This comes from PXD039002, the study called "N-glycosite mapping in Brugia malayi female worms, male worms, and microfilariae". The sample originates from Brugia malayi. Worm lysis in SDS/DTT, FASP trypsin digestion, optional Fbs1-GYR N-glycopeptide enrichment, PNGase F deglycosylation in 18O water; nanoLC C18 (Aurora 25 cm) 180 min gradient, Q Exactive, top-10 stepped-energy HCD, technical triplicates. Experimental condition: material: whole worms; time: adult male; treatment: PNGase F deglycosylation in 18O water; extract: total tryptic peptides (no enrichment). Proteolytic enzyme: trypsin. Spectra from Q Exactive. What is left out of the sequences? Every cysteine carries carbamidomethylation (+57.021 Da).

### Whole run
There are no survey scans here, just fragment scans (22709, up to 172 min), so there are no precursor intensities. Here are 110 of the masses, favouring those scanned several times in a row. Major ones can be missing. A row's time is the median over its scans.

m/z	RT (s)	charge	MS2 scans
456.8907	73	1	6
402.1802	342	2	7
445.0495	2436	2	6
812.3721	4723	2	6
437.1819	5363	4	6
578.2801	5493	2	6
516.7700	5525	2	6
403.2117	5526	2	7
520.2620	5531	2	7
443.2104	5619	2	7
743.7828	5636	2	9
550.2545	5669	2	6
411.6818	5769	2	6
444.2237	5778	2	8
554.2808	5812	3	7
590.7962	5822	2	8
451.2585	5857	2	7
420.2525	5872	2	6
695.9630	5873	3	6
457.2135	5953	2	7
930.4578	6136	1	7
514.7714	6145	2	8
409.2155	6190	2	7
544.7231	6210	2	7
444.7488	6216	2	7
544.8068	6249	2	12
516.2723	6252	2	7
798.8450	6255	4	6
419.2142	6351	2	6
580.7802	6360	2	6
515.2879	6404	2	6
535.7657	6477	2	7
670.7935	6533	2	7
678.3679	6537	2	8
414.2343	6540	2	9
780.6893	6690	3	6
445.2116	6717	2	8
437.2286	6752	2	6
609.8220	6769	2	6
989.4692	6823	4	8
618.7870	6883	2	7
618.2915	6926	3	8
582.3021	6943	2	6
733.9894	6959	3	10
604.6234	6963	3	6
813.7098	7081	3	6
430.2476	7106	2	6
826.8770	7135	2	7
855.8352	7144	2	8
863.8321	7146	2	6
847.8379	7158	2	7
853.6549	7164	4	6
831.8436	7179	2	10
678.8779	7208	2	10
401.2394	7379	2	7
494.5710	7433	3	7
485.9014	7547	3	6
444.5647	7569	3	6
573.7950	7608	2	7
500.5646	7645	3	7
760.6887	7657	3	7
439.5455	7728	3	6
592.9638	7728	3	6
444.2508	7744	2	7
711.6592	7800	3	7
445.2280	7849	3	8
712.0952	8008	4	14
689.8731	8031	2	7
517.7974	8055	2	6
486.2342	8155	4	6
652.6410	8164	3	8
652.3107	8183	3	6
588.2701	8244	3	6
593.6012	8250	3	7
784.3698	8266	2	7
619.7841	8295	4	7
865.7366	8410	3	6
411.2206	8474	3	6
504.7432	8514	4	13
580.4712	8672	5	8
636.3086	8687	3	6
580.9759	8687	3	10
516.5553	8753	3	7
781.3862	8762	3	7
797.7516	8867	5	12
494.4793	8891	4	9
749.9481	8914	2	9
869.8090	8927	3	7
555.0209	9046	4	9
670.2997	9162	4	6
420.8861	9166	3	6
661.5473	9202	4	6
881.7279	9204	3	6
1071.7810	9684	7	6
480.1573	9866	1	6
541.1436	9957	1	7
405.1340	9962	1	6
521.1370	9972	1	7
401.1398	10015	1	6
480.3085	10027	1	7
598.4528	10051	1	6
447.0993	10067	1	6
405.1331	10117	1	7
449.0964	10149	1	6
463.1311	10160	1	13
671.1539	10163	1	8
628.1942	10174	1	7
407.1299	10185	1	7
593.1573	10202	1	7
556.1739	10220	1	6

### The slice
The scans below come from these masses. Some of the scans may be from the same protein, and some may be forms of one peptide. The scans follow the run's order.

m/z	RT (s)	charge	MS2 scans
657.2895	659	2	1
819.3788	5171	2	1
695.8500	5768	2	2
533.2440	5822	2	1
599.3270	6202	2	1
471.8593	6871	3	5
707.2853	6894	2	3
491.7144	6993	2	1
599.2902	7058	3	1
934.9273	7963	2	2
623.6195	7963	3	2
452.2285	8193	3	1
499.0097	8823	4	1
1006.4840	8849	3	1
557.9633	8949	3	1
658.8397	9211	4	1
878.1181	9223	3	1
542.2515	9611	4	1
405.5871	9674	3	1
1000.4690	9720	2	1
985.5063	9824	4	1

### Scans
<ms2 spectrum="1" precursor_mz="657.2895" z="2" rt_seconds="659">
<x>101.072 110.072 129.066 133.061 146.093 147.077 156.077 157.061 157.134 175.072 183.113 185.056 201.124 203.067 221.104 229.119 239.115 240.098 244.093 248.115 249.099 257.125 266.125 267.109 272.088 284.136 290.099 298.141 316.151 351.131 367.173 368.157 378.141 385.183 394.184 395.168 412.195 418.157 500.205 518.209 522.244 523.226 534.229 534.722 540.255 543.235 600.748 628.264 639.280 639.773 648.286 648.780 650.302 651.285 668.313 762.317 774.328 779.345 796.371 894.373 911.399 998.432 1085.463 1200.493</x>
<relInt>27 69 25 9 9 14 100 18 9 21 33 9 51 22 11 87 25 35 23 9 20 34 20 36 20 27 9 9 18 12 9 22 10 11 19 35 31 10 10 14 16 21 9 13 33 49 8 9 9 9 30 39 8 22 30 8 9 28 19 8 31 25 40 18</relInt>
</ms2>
Peak labels: 156.077 is y1 +H, 284.136 is y2 +Q, 412.195 is y3 +Q, 540.255 is y4 +Q, 668.313 is y5 +Q, 796.371 is y6 +Q, 911.399 is y7 +D, 998.432 is y8 +S, 1085.463 is y9 +S, 543.235 is y9 2+, 1200.493 is y10 +D, 600.748 is y10 2+, 229.119 is b2 +LD, 316.151 is b3 +S, 518.209 is b5 +SD, 774.328 is b7 +QQ, 266.125 is y2-H2O, 267.109 is y2-NH3, 394.184 is y3-H2O, 395.168 is y3-NH3, 522.244 is y4-H2O, 523.226 is y4-NH3, 651.285 is y5-NH3, 779.345 is y6-NH3, 894.373 is y7-NH3, 534.229 is y9-H2O 2+, 534.722 is y9-NH3 2+, 298.141 is b3-H2O, 500.205 is b5-H2O, 628.264 is b6-H2O, 201.124 is a2, 648.286 is p-H2O 2+, 648.780 is p-NH3 2+, 147.077 is SS-CO internal, 157.061 is SS-H2O internal, 175.072 is SS internal, 185.056 is DS-H2O internal, 203.067 is DS internal, 244.093 is DQ internal, 257.125 is QQ internal, 272.088 is DSS-H2O internal, 290.099 is DSS internal, 385.183 is QQQ internal, 418.157 is SSDQ internal, 101.072 is immonium Q, 110.072 is immonium H
Rank 1: LDSSDQQQQQH
Confidence: 0.99
From: BMA-UNC-44, isoform a (bma-unc-44, A0A0J9XL62)

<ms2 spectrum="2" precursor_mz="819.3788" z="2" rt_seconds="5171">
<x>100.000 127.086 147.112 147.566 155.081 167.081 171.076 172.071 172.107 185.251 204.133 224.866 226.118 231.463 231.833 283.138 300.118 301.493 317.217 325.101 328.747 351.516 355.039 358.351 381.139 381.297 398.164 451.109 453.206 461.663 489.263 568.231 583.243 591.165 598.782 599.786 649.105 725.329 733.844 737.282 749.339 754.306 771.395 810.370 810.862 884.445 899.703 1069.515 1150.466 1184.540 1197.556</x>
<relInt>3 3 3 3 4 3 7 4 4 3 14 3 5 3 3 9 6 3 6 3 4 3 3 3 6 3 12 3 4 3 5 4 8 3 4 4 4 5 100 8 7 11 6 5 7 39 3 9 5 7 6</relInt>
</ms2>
Peak labels: 147.112 is y1 +K, 204.133 is y2 +G, 317.217 is y3 +I, 489.263 is y5 +GD, 771.395 is y8 +GPQ, 884.445 is y9 +P(ox), 1069.515 is y11 +GQ, 1184.540 is y12 +D, 733.844 is y15 2+ +PGQ, 172.071 is b2 +GN, 754.306 is b8, 725.329 is y15-NH3 2+, 737.282 is b8-NH3, 810.370 is p-H2O 2+, 810.862 is p-NH3 2+, 127.086 is PG-CO internal, 155.081 is PG internal, 171.076 is P(ox)G internal, 226.118 is PQ internal, 283.138 is PGQ internal, 398.164 is PGQD internal, 453.206 is P(ox)GPQG internal, 568.231 is P(ox)GPQGD internal, 583.243 is PGQDGQ internal
Rank 1: GNPGQDGQP(ox)GPQGDIGK
Confidence: 0.75
From: Cuticular collagen Bmcol-2 (Bm8444, A0A4E9F226), if the peptide is right

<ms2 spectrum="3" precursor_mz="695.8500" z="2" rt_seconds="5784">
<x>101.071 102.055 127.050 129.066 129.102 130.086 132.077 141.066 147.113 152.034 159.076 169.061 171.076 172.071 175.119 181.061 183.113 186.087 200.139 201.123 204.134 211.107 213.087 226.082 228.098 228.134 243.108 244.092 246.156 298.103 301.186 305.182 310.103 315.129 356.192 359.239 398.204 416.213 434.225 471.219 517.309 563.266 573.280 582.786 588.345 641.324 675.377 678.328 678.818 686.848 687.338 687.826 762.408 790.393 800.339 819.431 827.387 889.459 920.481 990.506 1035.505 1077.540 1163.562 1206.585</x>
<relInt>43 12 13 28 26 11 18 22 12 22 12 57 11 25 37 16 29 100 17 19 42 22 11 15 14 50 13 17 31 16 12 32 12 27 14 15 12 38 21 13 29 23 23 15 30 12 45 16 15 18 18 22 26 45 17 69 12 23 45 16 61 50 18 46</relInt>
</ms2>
Peak labels: 175.119 is y1 +R, 246.156 is y2 +A, 359.239 is y3 +I, 517.309 is y5 +SA, 588.345 is y6 +A, 675.377 is y7 +S, 762.408 is y8 +S, 819.431 is y9 +G, 920.481 is y10 +T, 1035.505 is y11 +D, 1163.562 is y12 +Q, 228.134 is b2 +LN, 356.192 is b3 +Q, 471.219 is b4 +D, 573.280 is y12-H2O 2+, 211.107 is b2-NH3, 200.139 is a2, 686.848 is p-H2O 2+, 687.338 is p-NH3 2+, 101.071 is immonium Q
Rank 1: LNQDTGSSASAIAR
Confidence: 0.99
From: Phosphate carrier protein, mitochondrial (Bm13762, A0A0H5SBT6)

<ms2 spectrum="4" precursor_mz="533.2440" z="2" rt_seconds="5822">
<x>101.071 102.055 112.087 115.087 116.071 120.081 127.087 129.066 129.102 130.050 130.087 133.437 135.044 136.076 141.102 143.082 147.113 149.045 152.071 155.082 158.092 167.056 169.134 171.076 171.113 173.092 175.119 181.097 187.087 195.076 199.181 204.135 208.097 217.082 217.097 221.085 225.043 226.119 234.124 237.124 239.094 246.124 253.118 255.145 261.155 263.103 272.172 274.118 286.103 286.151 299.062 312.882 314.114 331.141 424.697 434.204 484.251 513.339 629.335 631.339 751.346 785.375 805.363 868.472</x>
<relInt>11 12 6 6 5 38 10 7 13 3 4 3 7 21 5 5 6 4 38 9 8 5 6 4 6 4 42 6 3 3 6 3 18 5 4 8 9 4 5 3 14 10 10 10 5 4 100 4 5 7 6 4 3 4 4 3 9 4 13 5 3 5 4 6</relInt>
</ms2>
Peak labels: nothing assigned
Rank 1: unassigned

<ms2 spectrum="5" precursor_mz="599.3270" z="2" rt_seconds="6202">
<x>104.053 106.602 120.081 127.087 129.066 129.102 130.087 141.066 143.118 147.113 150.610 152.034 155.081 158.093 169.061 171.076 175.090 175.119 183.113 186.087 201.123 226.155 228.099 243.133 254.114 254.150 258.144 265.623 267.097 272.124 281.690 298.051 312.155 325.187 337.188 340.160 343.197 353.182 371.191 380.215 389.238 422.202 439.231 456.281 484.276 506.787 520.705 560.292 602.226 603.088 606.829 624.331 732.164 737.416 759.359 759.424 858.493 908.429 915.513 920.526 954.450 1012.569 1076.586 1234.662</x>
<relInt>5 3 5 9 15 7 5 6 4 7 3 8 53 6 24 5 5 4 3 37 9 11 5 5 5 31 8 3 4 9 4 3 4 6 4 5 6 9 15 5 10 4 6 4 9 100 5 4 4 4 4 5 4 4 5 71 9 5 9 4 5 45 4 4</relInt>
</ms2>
Peak labels: 147.113 is y1 +K, 389.238 is y3 +IE, 759.424 is y7, 380.215 is y7 2+, 858.493 is y8 +V, 915.513 is y9 +G, 1012.569 is y10 +P, 506.787 is y10 2+, 186.087 is b2 +GQ, 340.160 is b4 +PG, 439.231 is b5 +V, 129.102 is y1-H2O, 130.087 is y1-NH3, 258.144 is y2-H2O, 169.061 is b2-NH3, 422.202 is b5-NH3, 158.093 is a2, 127.087 is PG-CO internal, 155.081 is PG internal, 171.076 is P(ox)G internal, 183.113 is TV-H2O internal, 201.123 is TV internal, 243.133 is IE internal, 254.114 is P(ox)GT-H2O internal, 254.150 is PGV internal, 272.124 is P(ox)GT internal, 371.191 is VP(ox)GT internal, 484.276 is P(ox)GTVI internal
Rank 1: GQPGVP(ox)GTVIEK
Confidence: 0.70
From: Cuticular collagen Bmcol-2 (Bm8444, A0A4E9F226), if the peptide is right

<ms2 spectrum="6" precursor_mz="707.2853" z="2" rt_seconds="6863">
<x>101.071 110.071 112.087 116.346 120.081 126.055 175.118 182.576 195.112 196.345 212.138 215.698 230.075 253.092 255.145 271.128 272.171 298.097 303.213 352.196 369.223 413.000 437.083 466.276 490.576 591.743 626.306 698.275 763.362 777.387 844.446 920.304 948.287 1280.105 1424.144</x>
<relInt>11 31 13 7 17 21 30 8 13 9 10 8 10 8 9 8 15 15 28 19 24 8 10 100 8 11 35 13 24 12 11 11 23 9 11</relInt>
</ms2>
Peak labels: 175.118 is y1 +R, 272.171 is y2 +P, 369.223 is y3 +P, 466.276 is y4 +P, 626.306 is y5 +C, 763.362 is y6 +H, 591.743 is y10 2+, 948.287 is b9, 255.145 is y2-NH3, 352.196 is y3-NH3, 698.275 is p-H2O 2+, 195.112 is PP internal, 253.092 is DH internal, 298.097 is HC internal, 110.071 is immonium H, 112.087 is immonium R-NH3
Rank 1: GSSGSCDHCPPPR
Confidence: 0.99
From: Cuticular collagen Bmcol-2 (Bm8444, A0A4E9F226)

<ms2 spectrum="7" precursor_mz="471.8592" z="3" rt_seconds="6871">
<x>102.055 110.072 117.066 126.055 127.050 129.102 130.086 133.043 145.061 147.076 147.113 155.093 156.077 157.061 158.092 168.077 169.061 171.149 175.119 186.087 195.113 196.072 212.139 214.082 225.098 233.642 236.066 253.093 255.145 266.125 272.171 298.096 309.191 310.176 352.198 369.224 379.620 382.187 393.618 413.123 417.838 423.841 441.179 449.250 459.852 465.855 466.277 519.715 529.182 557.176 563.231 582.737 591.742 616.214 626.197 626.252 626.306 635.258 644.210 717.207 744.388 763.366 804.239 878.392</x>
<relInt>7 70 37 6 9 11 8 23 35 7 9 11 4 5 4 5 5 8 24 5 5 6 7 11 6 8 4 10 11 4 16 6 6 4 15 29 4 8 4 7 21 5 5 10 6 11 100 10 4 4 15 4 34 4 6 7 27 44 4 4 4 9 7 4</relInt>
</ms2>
The same neutral mass as scan 6, in a different charge state and at about the same time. Recurring here: that scan's y1, y2, y3, y4, y5, y6 and y10 2+.
Peak labels: 175.119 is y1 +R, 272.171 is y2 +P, 369.224 is y3 +P, 466.277 is y4 +P, 233.642 is y4 2+, 626.306 is y5 +C, 763.366 is y6 +H, 382.187 is y6 2+, 878.392 is y7 +D, 519.715 is y8 2+ +C, 563.231 is y9 2+ +S, 591.742 is y10 2+ +G, 635.258 is y11 2+ +S, 423.841 is y11 3+, 145.061 is b2 +GS, 158.092 is y1-NH3, 255.145 is y2-NH3, 352.198 is y3-NH3, 449.250 is y4-NH3, 582.737 is y10-H2O 2+, 626.252 is y11-H2O 2+, 127.050 is b2-H2O, 214.082 is b3-H2O, 117.066 is a2, 465.855 is p-H2O 3+, 195.113 is PP internal, 225.098 is DH-CO internal, 253.093 is DH internal, 298.096 is HC internal, 413.123 is CDH internal, 110.072 is immonium H, 133.043 is immonium C(cam)
Rank 1: GSSGSCDHCPPPR
Confidence: 0.99
From: Cuticular collagen Bmcol-2 (Bm8444, A0A4E9F226)

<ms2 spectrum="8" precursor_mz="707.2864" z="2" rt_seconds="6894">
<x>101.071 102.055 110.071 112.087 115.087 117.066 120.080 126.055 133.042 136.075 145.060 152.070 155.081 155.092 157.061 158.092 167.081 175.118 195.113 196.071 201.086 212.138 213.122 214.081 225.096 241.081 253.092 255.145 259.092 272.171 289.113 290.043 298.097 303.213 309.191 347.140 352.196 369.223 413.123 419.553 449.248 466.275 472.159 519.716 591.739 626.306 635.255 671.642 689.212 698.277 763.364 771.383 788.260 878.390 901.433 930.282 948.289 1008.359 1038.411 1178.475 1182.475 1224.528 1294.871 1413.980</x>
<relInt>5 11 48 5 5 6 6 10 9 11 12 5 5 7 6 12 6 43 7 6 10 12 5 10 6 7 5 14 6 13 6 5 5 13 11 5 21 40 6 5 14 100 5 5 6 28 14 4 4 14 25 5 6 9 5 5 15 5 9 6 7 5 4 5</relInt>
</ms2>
Same precursor as scan 6. Recurring here: that scan's b9, y1, y2, y3, y4, y5, y6 and y10 2+.
Peak labels: 175.118 is y1 +R, 272.171 is y2 +P, 369.223 is y3 +P, 466.275 is y4 +P, 626.306 is y5 +C, 763.364 is y6 +H, 878.390 is y7 +D, 1038.411 is y8 +C, 519.716 is y8 2+, 1182.475 is y10 +GS, 591.739 is y10 2+, 635.255 is y11 2+ +S, 145.060 is b2 +GS, 289.113 is b4 +SG, 788.260 is b8, 948.289 is b9 +C, 158.092 is y1-NH3, 255.145 is y2-NH3, 352.196 is y3-NH3, 449.248 is y4-NH3, 214.081 is b3-H2O, 930.282 is b9-H2O, 117.066 is a2, 698.277 is p-H2O 2+, 195.113 is PP internal, 225.096 is DH-CO internal, 253.092 is DH internal, 298.097 is HC internal, 413.123 is CDH internal, 110.071 is immonium H, 112.087 is immonium R-NH3, 133.042 is immonium C(cam)
Rank 1: GSSGSCDHCPPPR
Confidence: 0.99
From: Cuticular collagen Bmcol-2 (Bm8444, A0A4E9F226)

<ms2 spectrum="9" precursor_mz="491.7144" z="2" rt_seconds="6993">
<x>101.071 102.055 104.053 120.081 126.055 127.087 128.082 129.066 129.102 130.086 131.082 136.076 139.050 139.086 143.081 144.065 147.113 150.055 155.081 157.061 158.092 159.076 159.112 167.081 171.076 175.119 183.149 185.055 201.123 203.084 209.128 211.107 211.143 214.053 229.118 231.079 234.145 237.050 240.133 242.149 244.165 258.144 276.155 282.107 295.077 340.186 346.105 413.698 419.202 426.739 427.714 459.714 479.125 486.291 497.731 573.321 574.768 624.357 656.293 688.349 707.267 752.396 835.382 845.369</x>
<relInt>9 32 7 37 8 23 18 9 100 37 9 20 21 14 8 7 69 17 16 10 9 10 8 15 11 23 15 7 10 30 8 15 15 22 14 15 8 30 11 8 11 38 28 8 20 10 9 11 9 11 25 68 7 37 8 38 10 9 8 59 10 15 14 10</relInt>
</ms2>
Peak labels: 147.113 is y1 +K, 276.155 is y2 +E, 486.291 is y4 +PL, 573.321 is y5 +S, 688.349 is y6 +D, 835.382 is y7 +M(ox), 295.077 is b2 +M(ox)M(ox), 707.267 is b6, 129.102 is y1-H2O, 130.086 is y1-NH3, 258.144 is y2-H2O, 231.079 is b2-CH4SO, 346.105 is b3-CH4SO, 479.125 is b4-H2O, 459.714 is p-CH4SO 2+, 340.186 is PLE internal, 102.055 is immonium E, 104.053 is immonium M
Rank 1: M(ox)M(ox)DSPLEK
Confidence: 0.99
From: BMA-AQP-7 (Bma-aqp-7, A0A0K0JHE3)

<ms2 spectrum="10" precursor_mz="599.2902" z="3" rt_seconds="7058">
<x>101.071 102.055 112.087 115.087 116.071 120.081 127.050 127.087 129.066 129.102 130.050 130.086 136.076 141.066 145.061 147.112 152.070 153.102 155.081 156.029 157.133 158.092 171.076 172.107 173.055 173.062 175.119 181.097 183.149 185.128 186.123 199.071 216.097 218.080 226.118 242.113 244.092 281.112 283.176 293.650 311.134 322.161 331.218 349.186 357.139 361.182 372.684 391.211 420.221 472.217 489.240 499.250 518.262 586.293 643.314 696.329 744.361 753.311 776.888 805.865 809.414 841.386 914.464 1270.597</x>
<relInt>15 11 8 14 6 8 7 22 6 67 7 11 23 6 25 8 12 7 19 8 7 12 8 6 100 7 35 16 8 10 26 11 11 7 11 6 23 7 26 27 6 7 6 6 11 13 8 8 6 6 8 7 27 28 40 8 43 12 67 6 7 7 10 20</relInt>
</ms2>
Peak labels: 175.119 is y1 +R, 361.182 is y3 +GE, 181.097 is y3 2+, 489.240 is y4 +Q, 586.293 is y5 +P, 293.650 is y5 2+, 643.314 is y6 +G, 322.161 is y6 2+, 744.361 is y7 +T, 372.684 is y7 2+, 914.464 is y9 +GI, 1270.597 is y13, 776.888 is y16 2+ +PGK, 518.262 is y16 3+, 173.055 is b2 +DG, 244.092 is b3 +A, 158.092 is y1-NH3, 472.217 is y4-NH3, 420.221 is y8-H2O 2+, 145.061 is a2, 216.097 is a3, 127.087 is PG-CO internal, 129.066 is GA internal, 155.081 is PG internal, 186.123 is GK internal, 226.118 is PQ internal, 242.113 is PGS internal, 283.176 is PGK internal, 357.139 is PGSD internal, 101.071 is immonium Q, 102.055 is immonium E, 112.087 is immonium R-NH3
Rank 1: DGAPGKPGSDGITGPQGER
Confidence: 0.99
From: Cuticular collagen Bmcol-2 (Bm8444, A0A4E9F226)

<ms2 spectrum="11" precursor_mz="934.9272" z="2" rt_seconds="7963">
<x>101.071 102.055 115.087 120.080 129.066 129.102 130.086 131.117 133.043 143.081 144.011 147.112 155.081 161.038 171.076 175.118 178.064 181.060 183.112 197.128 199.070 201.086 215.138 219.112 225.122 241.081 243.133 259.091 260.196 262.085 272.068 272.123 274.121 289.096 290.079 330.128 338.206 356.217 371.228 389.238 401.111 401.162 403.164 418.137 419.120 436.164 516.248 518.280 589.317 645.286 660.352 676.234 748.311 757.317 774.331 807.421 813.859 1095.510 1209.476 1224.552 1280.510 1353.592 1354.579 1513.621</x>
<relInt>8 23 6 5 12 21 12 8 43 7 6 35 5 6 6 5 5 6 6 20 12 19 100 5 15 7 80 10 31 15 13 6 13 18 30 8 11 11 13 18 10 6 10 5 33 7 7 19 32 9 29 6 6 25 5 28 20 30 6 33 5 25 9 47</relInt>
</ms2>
Peak labels: 147.112 is y1 +K, 260.196 is y2 +L, 389.238 is y3 +E, 518.280 is y4 +E, 589.317 is y5 +A, 660.352 is y6 +A, 807.421 is y7 +F, 1095.510 is y9 +CQ, 1224.552 is y10 +E, 1353.592 is y11 +E, 1513.621 is y12 +C, 757.317 is y12 2+, 813.859 is y13 2+ +I, 243.133 is b2 +EL, 356.217 is b3 +I, 516.248 is b4 +C, 645.286 is b5 +E, 774.331 is b6 +E, 1209.476 is b9 +CQF, 129.102 is y1-H2O, 130.086 is y1-NH3, 371.228 is y3-H2O, 748.311 is y12-H2O 2+, 225.122 is b2-H2O, 338.206 is b3-H2O, 102.055 is a1, 215.138 is a2, 115.087 is AA-CO internal, 143.081 is AA internal, 201.086 is AE internal, 219.112 is FA internal, 241.081 is EE-H2O internal, 259.091 is EE internal, 262.085 is CE-CO internal, 272.068 is CE-H2O internal, 272.123 is AAE internal, 274.121 is IC internal, 289.096 is CQ internal, 290.079 is CE internal, 330.128 is AEE internal, 401.111 is CEE-H2O internal, 401.162 is AAEE internal, 403.164 is ICE internal, 418.137 is ECQ internal, 419.120 is CEE internal, 436.164 is CQF internal, 101.071 is immonium Q, 120.080 is immonium F, 133.043 is immonium C(cam)
Rank 1: ELICEECQFAAEELK
Confidence: 0.99
From: BMA-SPP-10 (bma-spp-10, A0A1U7F3L5)

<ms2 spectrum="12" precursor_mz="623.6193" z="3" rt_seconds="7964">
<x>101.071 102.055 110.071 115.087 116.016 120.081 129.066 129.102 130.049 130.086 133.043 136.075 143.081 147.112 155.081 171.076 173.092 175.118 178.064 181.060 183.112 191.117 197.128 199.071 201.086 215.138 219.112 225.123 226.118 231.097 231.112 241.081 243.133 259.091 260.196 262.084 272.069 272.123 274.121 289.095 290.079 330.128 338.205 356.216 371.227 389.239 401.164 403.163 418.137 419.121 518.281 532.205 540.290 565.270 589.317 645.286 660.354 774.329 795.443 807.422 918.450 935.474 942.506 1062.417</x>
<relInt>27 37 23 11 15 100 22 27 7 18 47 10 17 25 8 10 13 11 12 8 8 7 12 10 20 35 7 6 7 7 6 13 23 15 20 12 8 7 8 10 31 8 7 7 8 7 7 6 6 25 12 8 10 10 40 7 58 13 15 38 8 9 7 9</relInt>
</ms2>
Same neutral mass as scan 11, at another charge and at about the same time. The peaks in common include scan 11's b6, y1, y2, y3, y4, y5, y6 and y7.
Peak labels: 147.112 is y1 +K, 260.196 is y2 +L, 389.239 is y3 +E, 518.281 is y4 +E, 589.317 is y5 +A, 660.354 is y6 +A, 807.422 is y7 +F, 935.474 is y8 +Q, 243.133 is b2 +EL, 356.216 is b3 +I, 645.286 is b5 +CE, 774.329 is b6 +E, 1062.417 is b8 +CQ, 129.102 is y1-H2O, 130.086 is y1-NH3, 371.227 is y3-H2O, 918.450 is y8-NH3, 225.123 is b2-H2O, 338.205 is b3-H2O, 102.055 is a1, 215.138 is a2, 115.087 is AA-CO internal, 143.081 is AA internal, 173.092 is AE-CO internal, 191.117 is FA-CO internal, 201.086 is AE internal, 219.112 is FA internal, 231.097 is EE-CO internal, 241.081 is EE-H2O internal, 259.091 is EE internal, 262.084 is CE-CO internal, 272.069 is CE-H2O internal, 272.123 is AAE internal, 274.121 is IC internal, 289.095 is CQ internal, 290.079 is CE internal, 330.128 is AEE internal, 401.164 is AAEE internal, 403.163 is ICE internal, 418.137 is ECQ internal, 419.121 is CEE internal, 532.205 is ICEE internal, 101.071 is immonium Q, 120.081 is immonium F, 133.043 is immonium C(cam)
Rank 1: ELICEECQFAAEELK
Confidence: 0.99
From: BMA-SPP-10 (bma-spp-10, A0A1U7F3L5)

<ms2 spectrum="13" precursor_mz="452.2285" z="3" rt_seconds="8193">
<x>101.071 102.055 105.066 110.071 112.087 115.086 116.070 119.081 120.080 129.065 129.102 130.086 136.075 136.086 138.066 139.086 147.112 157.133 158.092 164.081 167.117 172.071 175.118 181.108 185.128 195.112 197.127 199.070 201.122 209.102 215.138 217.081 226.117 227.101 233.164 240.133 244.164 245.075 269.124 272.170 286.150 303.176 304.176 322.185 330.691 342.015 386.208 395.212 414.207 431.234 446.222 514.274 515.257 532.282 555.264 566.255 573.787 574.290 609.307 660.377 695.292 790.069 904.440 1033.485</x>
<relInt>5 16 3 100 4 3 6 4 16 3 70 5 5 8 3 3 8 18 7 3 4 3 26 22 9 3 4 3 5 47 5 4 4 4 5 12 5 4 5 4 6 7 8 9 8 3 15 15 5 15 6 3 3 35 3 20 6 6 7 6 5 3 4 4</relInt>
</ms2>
Peak labels: 175.118 is y1 +R, 303.176 is y2 +Q, 431.234 is y3 +Q, 532.282 is y4 +T, 660.377 is y5 +K, 330.691 is y5 2+, 395.212 is y6 2+ +E, 904.440 is y7 +D, 1033.485 is y8 +E, 573.787 is y9 2+ +I, 609.307 is y10 2+ +A, 209.102 is b2 +HA, 322.185 is b3 +I, 226.117 is b4 2+ +E, 566.255 is b5 +D, 695.292 is b6 +E, 158.092 is y1-NH3, 286.150 is y2-NH3, 414.207 is y3-NH3, 514.274 is y4-H2O, 515.257 is y4-NH3, 386.208 is y6-H2O 2+, 304.176 is b3-H2O, 181.108 is a2, 446.222 is p-H2O 3+, 157.133 is AI-CO internal, 185.128 is AI internal, 217.081 is ED-CO internal, 245.075 is ED internal, 101.071 is immonium Q, 102.055 is immonium E, 110.071 is immonium H, 112.087 is immonium R-NH3, 574.290 is y9 2+ isotope
Rank 1: HAIEDEKTQQR
Confidence: 0.99
From: BMA-SPP-10 (bma-spp-10, A0A1U7F3L5)

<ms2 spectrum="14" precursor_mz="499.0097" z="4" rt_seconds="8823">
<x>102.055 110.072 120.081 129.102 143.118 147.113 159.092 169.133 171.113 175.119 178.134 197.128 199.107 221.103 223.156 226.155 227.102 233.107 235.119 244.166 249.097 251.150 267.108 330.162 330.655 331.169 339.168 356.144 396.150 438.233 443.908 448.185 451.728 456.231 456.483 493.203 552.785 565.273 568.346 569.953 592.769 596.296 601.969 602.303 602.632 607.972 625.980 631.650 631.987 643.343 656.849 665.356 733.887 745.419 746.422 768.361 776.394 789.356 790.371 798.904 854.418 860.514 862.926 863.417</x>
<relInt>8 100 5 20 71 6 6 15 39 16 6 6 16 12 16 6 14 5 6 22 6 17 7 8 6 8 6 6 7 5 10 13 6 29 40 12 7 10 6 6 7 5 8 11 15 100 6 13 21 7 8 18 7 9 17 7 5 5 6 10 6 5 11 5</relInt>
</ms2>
Peak labels: nothing assigned
Rank 1: unknown

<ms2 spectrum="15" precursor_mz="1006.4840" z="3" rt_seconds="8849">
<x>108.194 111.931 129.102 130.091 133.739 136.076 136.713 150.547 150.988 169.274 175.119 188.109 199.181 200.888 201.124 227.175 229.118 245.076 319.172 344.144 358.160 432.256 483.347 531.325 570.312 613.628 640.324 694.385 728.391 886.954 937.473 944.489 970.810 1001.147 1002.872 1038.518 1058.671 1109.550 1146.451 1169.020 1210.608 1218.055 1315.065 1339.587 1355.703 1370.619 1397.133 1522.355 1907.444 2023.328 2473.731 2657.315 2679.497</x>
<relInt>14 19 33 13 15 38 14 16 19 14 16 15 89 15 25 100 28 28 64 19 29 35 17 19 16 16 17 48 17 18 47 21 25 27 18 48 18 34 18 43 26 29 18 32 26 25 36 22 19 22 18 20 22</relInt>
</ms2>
Peak labels: 175.119 is y1 +R, 319.172 is y3 +SG, 432.256 is y4 +I, 531.325 is y5 +V, 694.385 is y6 +Y, 937.473 is y8 +NE, 1038.518 is y9 +T, 1109.550 is y10 +A, 1210.608 is y11 +T, 1339.587 is y24 2+, 227.175 is b2 +IL, 1355.703 is b13, 199.181 is a2, 201.124 is IS internal, 229.118 is ID internal, 245.076 is DE internal, 344.144 is DEV internal, 358.160 is IDE internal, 136.076 is immonium Y
Rank 1: ILIDEVSDADKGVYECTATNEYVISGR
Confidence: 0.99
From: BMA-ZIG-1 (Bma-zig-1, A0A0I9N792)

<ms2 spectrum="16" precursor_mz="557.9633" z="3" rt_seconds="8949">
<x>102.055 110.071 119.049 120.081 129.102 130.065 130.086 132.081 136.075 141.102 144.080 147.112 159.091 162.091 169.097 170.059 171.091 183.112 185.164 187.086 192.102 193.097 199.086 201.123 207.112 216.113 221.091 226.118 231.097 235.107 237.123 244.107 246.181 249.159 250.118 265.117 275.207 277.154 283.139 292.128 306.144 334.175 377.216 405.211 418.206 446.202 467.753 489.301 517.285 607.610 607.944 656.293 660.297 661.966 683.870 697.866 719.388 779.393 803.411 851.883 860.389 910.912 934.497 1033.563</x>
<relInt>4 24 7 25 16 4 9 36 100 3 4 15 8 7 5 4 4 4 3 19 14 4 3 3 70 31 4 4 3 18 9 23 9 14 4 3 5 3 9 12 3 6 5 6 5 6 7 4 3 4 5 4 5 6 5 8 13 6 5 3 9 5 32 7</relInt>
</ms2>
Peak labels: 147.112 is y1 +K, 275.207 is y2 +K, 489.301 is y4 +VD, 934.497 is y8, 467.753 is y8 2+, 1033.563 is y9 +V, 517.285 is y9 2+, 683.870 is y12 2+ +GYI, 719.388 is y13 2+ +A, 235.107 is b2 +SF, 306.144 is b3 +A, 129.102 is y1-H2O, 130.086 is y1-NH3, 207.112 is a2, 141.102 is PA-CO internal, 169.097 is PA internal, 193.097 is GY-CO internal, 221.091 is GY internal, 249.159 is YI-CO internal, 277.154 is YI internal, 283.139 is PAN internal, 292.128 is AGY internal, 334.175 is GYI internal, 405.211 is AGYI internal, 446.202 is PANY internal, 660.297 is PANYVD internal, 120.081 is immonium F, 136.075 is immonium Y
Rank 1: SFAGYIVPANYVDKK
Confidence: 0.99
From: Bm4859 (Bm4859, A0A0H5S6W4)

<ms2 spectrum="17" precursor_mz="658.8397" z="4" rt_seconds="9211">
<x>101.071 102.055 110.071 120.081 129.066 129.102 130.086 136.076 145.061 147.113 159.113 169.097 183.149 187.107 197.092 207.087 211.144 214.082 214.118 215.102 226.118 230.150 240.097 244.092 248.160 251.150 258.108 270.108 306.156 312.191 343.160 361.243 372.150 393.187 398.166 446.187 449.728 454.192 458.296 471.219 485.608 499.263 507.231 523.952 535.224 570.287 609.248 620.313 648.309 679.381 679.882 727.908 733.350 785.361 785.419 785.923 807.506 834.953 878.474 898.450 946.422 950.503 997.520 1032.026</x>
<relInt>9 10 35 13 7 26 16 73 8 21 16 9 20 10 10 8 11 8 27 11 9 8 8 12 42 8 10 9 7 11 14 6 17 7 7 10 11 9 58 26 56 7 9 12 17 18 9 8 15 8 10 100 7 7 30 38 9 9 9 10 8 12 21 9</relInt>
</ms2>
Peak labels: 147.113 is y1 +K, 248.160 is y2 +T, 361.243 is y3 +I, 458.296 is y4 +P, 807.506 is y7 +HLV, 679.381 is y12 2+, 727.908 is y13 2+ +P, 485.608 is y13 3+, 785.419 is y14 2+ +D, 523.952 is y14 3+, 834.953 is y15 2+ +V, 878.474 is y16 2+ +S, 950.503 is y18 2+ +SG, 1032.026 is y19 2+ +Y, 214.118 is b2 +VN, 343.160 is b3 +E, 471.219 is b4 +Q, 570.287 is b5 +V, 733.350 is b6 +Y, 129.102 is y1-H2O, 130.086 is y1-NH3, 230.150 is y2-H2O, 197.092 is b2-NH3, 454.192 is b4-NH3, 946.422 is b9-H2O, 145.061 is SG internal, 159.113 is SV-CO internal, 169.097 is SV-H2O internal, 183.149 is PI-CO internal, 187.107 is SV internal, 211.144 is PI internal, 215.102 is VD internal, 240.097 is EQ-H2O internal, 244.092 is NE internal, 251.150 is HI internal, 258.108 is EQ internal, 270.108 is DPG internal, 312.191 is PIT internal, 372.150 is NEQ internal, 398.166 is PGDQ internal, 535.224 is PGDQH internal, 648.309 is PGDQHI internal, 101.071 is immonium Q, 102.055 is immonium E, 110.071 is immonium H, 136.076 is immonium Y, 679.882 is y12 2+ isotope, 785.923 is y14 2+ isotope
Rank 1: VNEQVYSGSVDPGDQHIHLVPITK
Confidence: 0.99
From: BMA-UNC-44, isoform a (bma-unc-44, A0A0J9XL62)

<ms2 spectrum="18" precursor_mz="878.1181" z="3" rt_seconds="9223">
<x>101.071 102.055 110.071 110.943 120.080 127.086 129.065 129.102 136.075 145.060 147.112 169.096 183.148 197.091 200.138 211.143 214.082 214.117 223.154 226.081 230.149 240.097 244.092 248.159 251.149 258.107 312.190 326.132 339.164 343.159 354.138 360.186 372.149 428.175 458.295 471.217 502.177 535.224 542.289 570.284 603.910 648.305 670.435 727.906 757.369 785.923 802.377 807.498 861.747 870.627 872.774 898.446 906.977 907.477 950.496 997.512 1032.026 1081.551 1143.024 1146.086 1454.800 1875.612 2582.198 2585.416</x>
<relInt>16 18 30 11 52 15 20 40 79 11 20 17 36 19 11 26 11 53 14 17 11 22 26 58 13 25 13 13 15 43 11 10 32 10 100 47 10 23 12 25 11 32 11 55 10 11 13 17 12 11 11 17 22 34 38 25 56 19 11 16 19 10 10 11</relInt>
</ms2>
Same neutral mass as scan 17, at another charge and at about the same time. Shared peaks include scan 17's b5, y1, y2, y4, y7, y13 2+, y18 2+ and y19 2+.
Peak labels: 147.112 is y1 +K, 248.159 is y2 +T, 458.295 is y4 +PI, 807.498 is y7 +HLV, 1454.800 is y13, 727.906 is y13 2+, 906.977 is y17 2+, 950.496 is y18 2+ +S, 1032.026 is y19 2+ +Y, 1081.551 is y20 2+ +V, 214.117 is b2 +VN, 343.159 is b3 +E, 471.217 is b4 +Q, 570.284 is b5 +V, 129.102 is y1-H2O, 230.149 is y2-H2O, 197.091 is b2-NH3, 326.132 is b3-NH3, 542.289 is a5, 145.060 is SG internal, 183.148 is PI-CO internal, 211.143 is PI internal, 223.154 is HI-CO internal, 226.081 is NE-H2O internal, 240.097 is EQ-H2O internal, 244.092 is NE internal, 251.149 is HI internal, 258.107 is EQ internal, 312.190 is PIT internal, 354.138 is NEQ-H2O internal, 372.149 is NEQ internal, 535.224 is PGDQH internal, 648.305 is PGDQHI internal, 101.071 is immonium Q, 102.055 is immonium E, 110.071 is immonium H, 136.075 is immonium Y, 907.477 is y17 2+ isotope
Rank 1: VNEQVYSGSVDPGDQHIHLVPITK
Confidence: 0.90
From: BMA-UNC-44, isoform a (bma-unc-44, A0A0J9XL62)

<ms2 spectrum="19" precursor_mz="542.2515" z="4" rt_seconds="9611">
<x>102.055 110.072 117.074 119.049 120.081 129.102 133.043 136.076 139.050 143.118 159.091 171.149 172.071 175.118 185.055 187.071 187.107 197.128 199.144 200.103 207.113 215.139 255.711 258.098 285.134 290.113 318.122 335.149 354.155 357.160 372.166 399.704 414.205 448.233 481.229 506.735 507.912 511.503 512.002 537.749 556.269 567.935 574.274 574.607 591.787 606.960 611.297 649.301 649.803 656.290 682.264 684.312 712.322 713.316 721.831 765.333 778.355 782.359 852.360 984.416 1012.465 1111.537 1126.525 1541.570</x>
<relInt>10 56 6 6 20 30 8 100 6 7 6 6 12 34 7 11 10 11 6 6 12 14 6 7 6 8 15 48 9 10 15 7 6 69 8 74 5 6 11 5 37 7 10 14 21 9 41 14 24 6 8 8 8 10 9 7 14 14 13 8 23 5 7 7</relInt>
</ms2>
Peak labels: 175.118 is y1 +R, 335.149 is y2 +C, 448.233 is y3 +I, 611.297 is y4 +Y, 782.359 is y6 +GN, 984.416 is y8 +DS, 372.166 is b3 +AYH, 656.290 is b5 +HF, 713.316 is b6 +G, 357.160 is b6 2+, 1012.465 is b9 +LAD, 506.735 is b9 2+, 1111.537 is b10 +V, 556.269 is b10 2+, 591.787 is b11 2+ +A, 649.301 is b12 2+ +D, 778.355 is b15 2+ +SGN, 318.122 is y2-NH3, 765.333 is y6-NH3, 852.360 is y7-NH3, 354.155 is b3-H2O, 712.322 is b14-H2O 2+, 207.113 is a2, 537.749 is p-H2O 4+, 172.071 is GN internal, 187.071 is AD internal, 285.134 is HF internal, 110.072 is immonium H, 120.081 is immonium F, 133.043 is immonium C(cam), 136.076 is immonium Y
Rank 1: AYHHFGLADVADSGNYICR
Confidence: 0.99
From: BMA-ZIG-1 (Bma-zig-1, A0A0I9N792)

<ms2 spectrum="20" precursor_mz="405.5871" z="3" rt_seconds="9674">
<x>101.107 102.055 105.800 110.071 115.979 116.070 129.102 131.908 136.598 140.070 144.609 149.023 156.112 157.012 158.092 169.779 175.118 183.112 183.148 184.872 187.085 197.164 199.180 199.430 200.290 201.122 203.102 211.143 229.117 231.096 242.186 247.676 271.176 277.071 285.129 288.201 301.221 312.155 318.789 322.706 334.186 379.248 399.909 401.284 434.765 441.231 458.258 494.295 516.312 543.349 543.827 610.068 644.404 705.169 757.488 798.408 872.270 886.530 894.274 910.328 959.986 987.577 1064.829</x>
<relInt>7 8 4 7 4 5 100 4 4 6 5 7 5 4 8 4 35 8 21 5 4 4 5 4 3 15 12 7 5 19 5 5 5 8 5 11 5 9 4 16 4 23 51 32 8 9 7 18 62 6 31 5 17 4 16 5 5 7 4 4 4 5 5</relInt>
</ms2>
Peak labels: 175.118 is y1 +R, 288.201 is y2 +L, 401.284 is y3 +L, 516.312 is y4 +D, 644.404 is y5 +K, 322.706 is y5 2+, 757.488 is y6 +L, 379.248 is y6 2+, 886.530 is y7 +E, 987.577 is y8 +T, 494.295 is y8 2+, 543.827 is y9 2+ +V, 458.258 is b4, 158.092 is y1-NH3, 271.176 is y2-NH3, 434.765 is y7-H2O 2+, 211.143 is b2-NH3, 441.231 is b4-NH3, 101.107 is a1, 301.221 is a3, 399.909 is p-NH3 3+, 183.112 is VT-H2O internal, 201.122 is VT internal, 203.102 is TE-CO internal, 229.117 is DL internal, 231.096 is TE internal, 242.186 is LK internal, 102.055 is immonium E
Rank 1: KVTELKDLLR
Confidence: 0.99
From: BMA-SPP-10 (bma-spp-10, A0A1U7F3L5)

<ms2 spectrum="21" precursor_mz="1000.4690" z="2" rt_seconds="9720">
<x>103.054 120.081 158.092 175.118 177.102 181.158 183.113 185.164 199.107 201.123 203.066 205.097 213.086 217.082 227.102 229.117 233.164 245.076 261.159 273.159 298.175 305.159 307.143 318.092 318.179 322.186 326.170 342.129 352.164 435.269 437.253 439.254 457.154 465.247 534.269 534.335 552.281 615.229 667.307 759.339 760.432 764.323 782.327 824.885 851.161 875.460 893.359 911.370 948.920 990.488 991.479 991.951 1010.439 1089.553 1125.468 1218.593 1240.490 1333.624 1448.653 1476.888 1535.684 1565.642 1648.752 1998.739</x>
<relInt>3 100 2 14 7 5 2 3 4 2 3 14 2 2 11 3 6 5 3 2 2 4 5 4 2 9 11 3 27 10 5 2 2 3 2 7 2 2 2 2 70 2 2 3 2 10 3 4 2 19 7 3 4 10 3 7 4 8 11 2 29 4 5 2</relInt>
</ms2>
Peak labels: 175.118 is y1 +R, 322.186 is y2 +F, 435.269 is y3 +I, 534.335 is y4 +V, 760.432 is y6 +PE, 875.460 is y7 +D, 990.488 is y8 +D, 1089.553 is y9 +V, 1218.593 is y10 +E, 1333.624 is y11 +D, 1448.653 is y12 +D, 1535.684 is y13 +S, 1648.752 is y14 +L, 824.885 is y14 2+, 205.097 is b2 +FG, 352.164 is b3 +F, 465.247 is b4 +L, 552.281 is b5 +S, 667.307 is b6 +D, 782.327 is b7 +D, 911.370 is b8 +E, 1010.439 is b9 +V, 1125.468 is b10 +D, 1240.490 is b11 +D, 1565.642 is b14 +PEV, 158.092 is y1-NH3, 305.159 is y2-NH3, 759.339 is y13-H2O 2+, 534.269 is b5-H2O, 764.323 is b7-H2O, 893.359 is b8-H2O, 177.102 is a2, 437.253 is a4, 991.951 is p-NH3 2+, 183.113 is LS-H2O internal, 199.107 is PE-CO internal, 201.123 is LS internal, 203.066 is SD internal, 213.086 is DP internal, 217.082 is DE-CO internal, 227.102 is PE internal, 229.117 is EV internal, 233.164 is FL-CO internal, 245.076 is DE internal, 261.159 is FL internal, 318.092 is SDD internal, 318.179 is GFL internal, 326.170 is PEV internal, 342.129 is DPE internal, 439.254 is PEVI internal, 457.154 is DDPE internal, 120.081 is immonium F
Rank 1: FGFLSDDEVDDPEVIFR
Confidence: 0.99
From: BMA-VIG-1 (Bma-vig-1, A0A0H5S2C6)

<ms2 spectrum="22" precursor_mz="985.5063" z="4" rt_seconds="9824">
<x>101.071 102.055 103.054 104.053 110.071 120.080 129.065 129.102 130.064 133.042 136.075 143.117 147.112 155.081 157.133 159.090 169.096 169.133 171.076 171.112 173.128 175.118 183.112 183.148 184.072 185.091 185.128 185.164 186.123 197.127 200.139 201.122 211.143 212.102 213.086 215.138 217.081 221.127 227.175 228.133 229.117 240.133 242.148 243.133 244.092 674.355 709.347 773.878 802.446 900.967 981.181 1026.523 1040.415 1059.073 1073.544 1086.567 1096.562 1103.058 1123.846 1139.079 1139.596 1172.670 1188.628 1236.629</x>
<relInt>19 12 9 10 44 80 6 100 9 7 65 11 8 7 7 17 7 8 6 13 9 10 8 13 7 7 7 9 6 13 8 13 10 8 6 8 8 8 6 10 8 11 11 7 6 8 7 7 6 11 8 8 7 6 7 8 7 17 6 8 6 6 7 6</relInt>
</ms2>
Peak labels: 147.112 is y1 +K, 900.967 is y17 2+, 1103.058 is y21 2+, 217.081 is b2 +SE, 709.347 is b12 2+, 129.102 is y1-H2O, 215.138 is y4-NH3 2+, 773.878 is b13-H2O 2+, 1139.079 is b21-H2O 2+, 228.133 is VAG internal, 242.148 is IAG internal, 101.071 is immonium Q, 102.055 is immonium E, 110.071 is immonium H, 120.080 is immonium F, 133.042 is immonium C(cam), 136.075 is immonium Y
Rank 1: SECTKQEQLVITFVAGYIAGVFCAIVSHPADTIVSK
Confidence: 0.60
From: Phosphate carrier protein, mitochondrial (Bm13762, A0A0H5SBT6), if the peptide is right

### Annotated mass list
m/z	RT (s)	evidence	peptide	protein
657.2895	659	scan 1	LDSSDQQQQQH	bma-unc-44
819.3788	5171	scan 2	GNPGQDGQP(ox)GPQGDIGK (uncertain)	Cuticular collagen Bmcol-2 (A0A4E9F226), if the peptide is right
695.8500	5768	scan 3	LNQDTGSSASAIAR	Phosphate carrier protein, mitochondrial (A0A0H5SBT6)
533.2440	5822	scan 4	unknown	-
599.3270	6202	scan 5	GQPGVP(ox)GTVIEK (uncertain)	Cuticular collagen Bmcol-2 (A0A4E9F226), if the peptide is right
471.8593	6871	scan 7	GSSGSCDHCPPPR	Cuticular collagen Bmcol-2 (A0A4E9F226)
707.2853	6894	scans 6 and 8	GSSGSCDHCPPPR	Cuticular collagen Bmcol-2 (A0A4E9F226)
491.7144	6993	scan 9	M(ox)M(ox)DSPLEK	Bma-aqp-7
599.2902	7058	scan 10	DGAPGKPGSDGITGPQGER	Cuticular collagen Bmcol-2 (A0A4E9F226)
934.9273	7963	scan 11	ELICEECQFAAEELK	bma-spp-10
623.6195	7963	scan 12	ELICEECQFAAEELK	bma-spp-10
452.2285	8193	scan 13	HAIEDEKTQQR	bma-spp-10
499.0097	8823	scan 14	unknown	-
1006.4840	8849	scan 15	ILIDEVSDADKGVYECTATNEYVISGR	Bma-zig-1
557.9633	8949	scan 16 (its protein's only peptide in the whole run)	SFAGYIVPANYVDKK	Bm4859 (A0A0H5S6W4) (rests on one peptide)
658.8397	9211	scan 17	VNEQVYSGSVDPGDQHIHLVPITK	bma-unc-44
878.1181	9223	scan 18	VNEQVYSGSVDPGDQHIHLVPITK	bma-unc-44
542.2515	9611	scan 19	AYHHFGLADVADSGNYICR	Bma-zig-1
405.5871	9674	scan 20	KVTELKDLLR	bma-spp-10
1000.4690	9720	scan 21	FGFLSDDEVDDPEVIFR	Bma-vig-1
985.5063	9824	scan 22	SECTKQEQLVITFVAGYIAGVFCAIVSHPADTIVSK (uncertain)	Phosphate carrier protein, mitochondrial (A0A0H5SBT6), if the peptide is right

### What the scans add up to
- Scans 1, 17 and 18: 2 peptides of BMA-UNC-44, isoform a (bma-unc-44, A0A0J9XL62). These scans cover residues 1902-1925 and 1932-1942 of its 1942 residues.
- Scans 6, 7, 8 and 10: 2 peptides of Cuticular collagen Bmcol-2 (Bm8444, A0A4E9F226). These scans cover residues 299-330 of its 335 residues. Scans 2 and 5 may belong here too.
- Scans 11, 12, 13 and 20: 3 peptides of BMA-SPP-10 (bma-spp-10, A0A1U7F3L5). These scans cover residues 64-73 and 143-168 of its 350 residues.
- Scans 15 and 19: 2 peptides of BMA-ZIG-1 (Bma-zig-1, A0A0I9N792). These scans cover residues 99-117 and 206-232 of its 289 residues.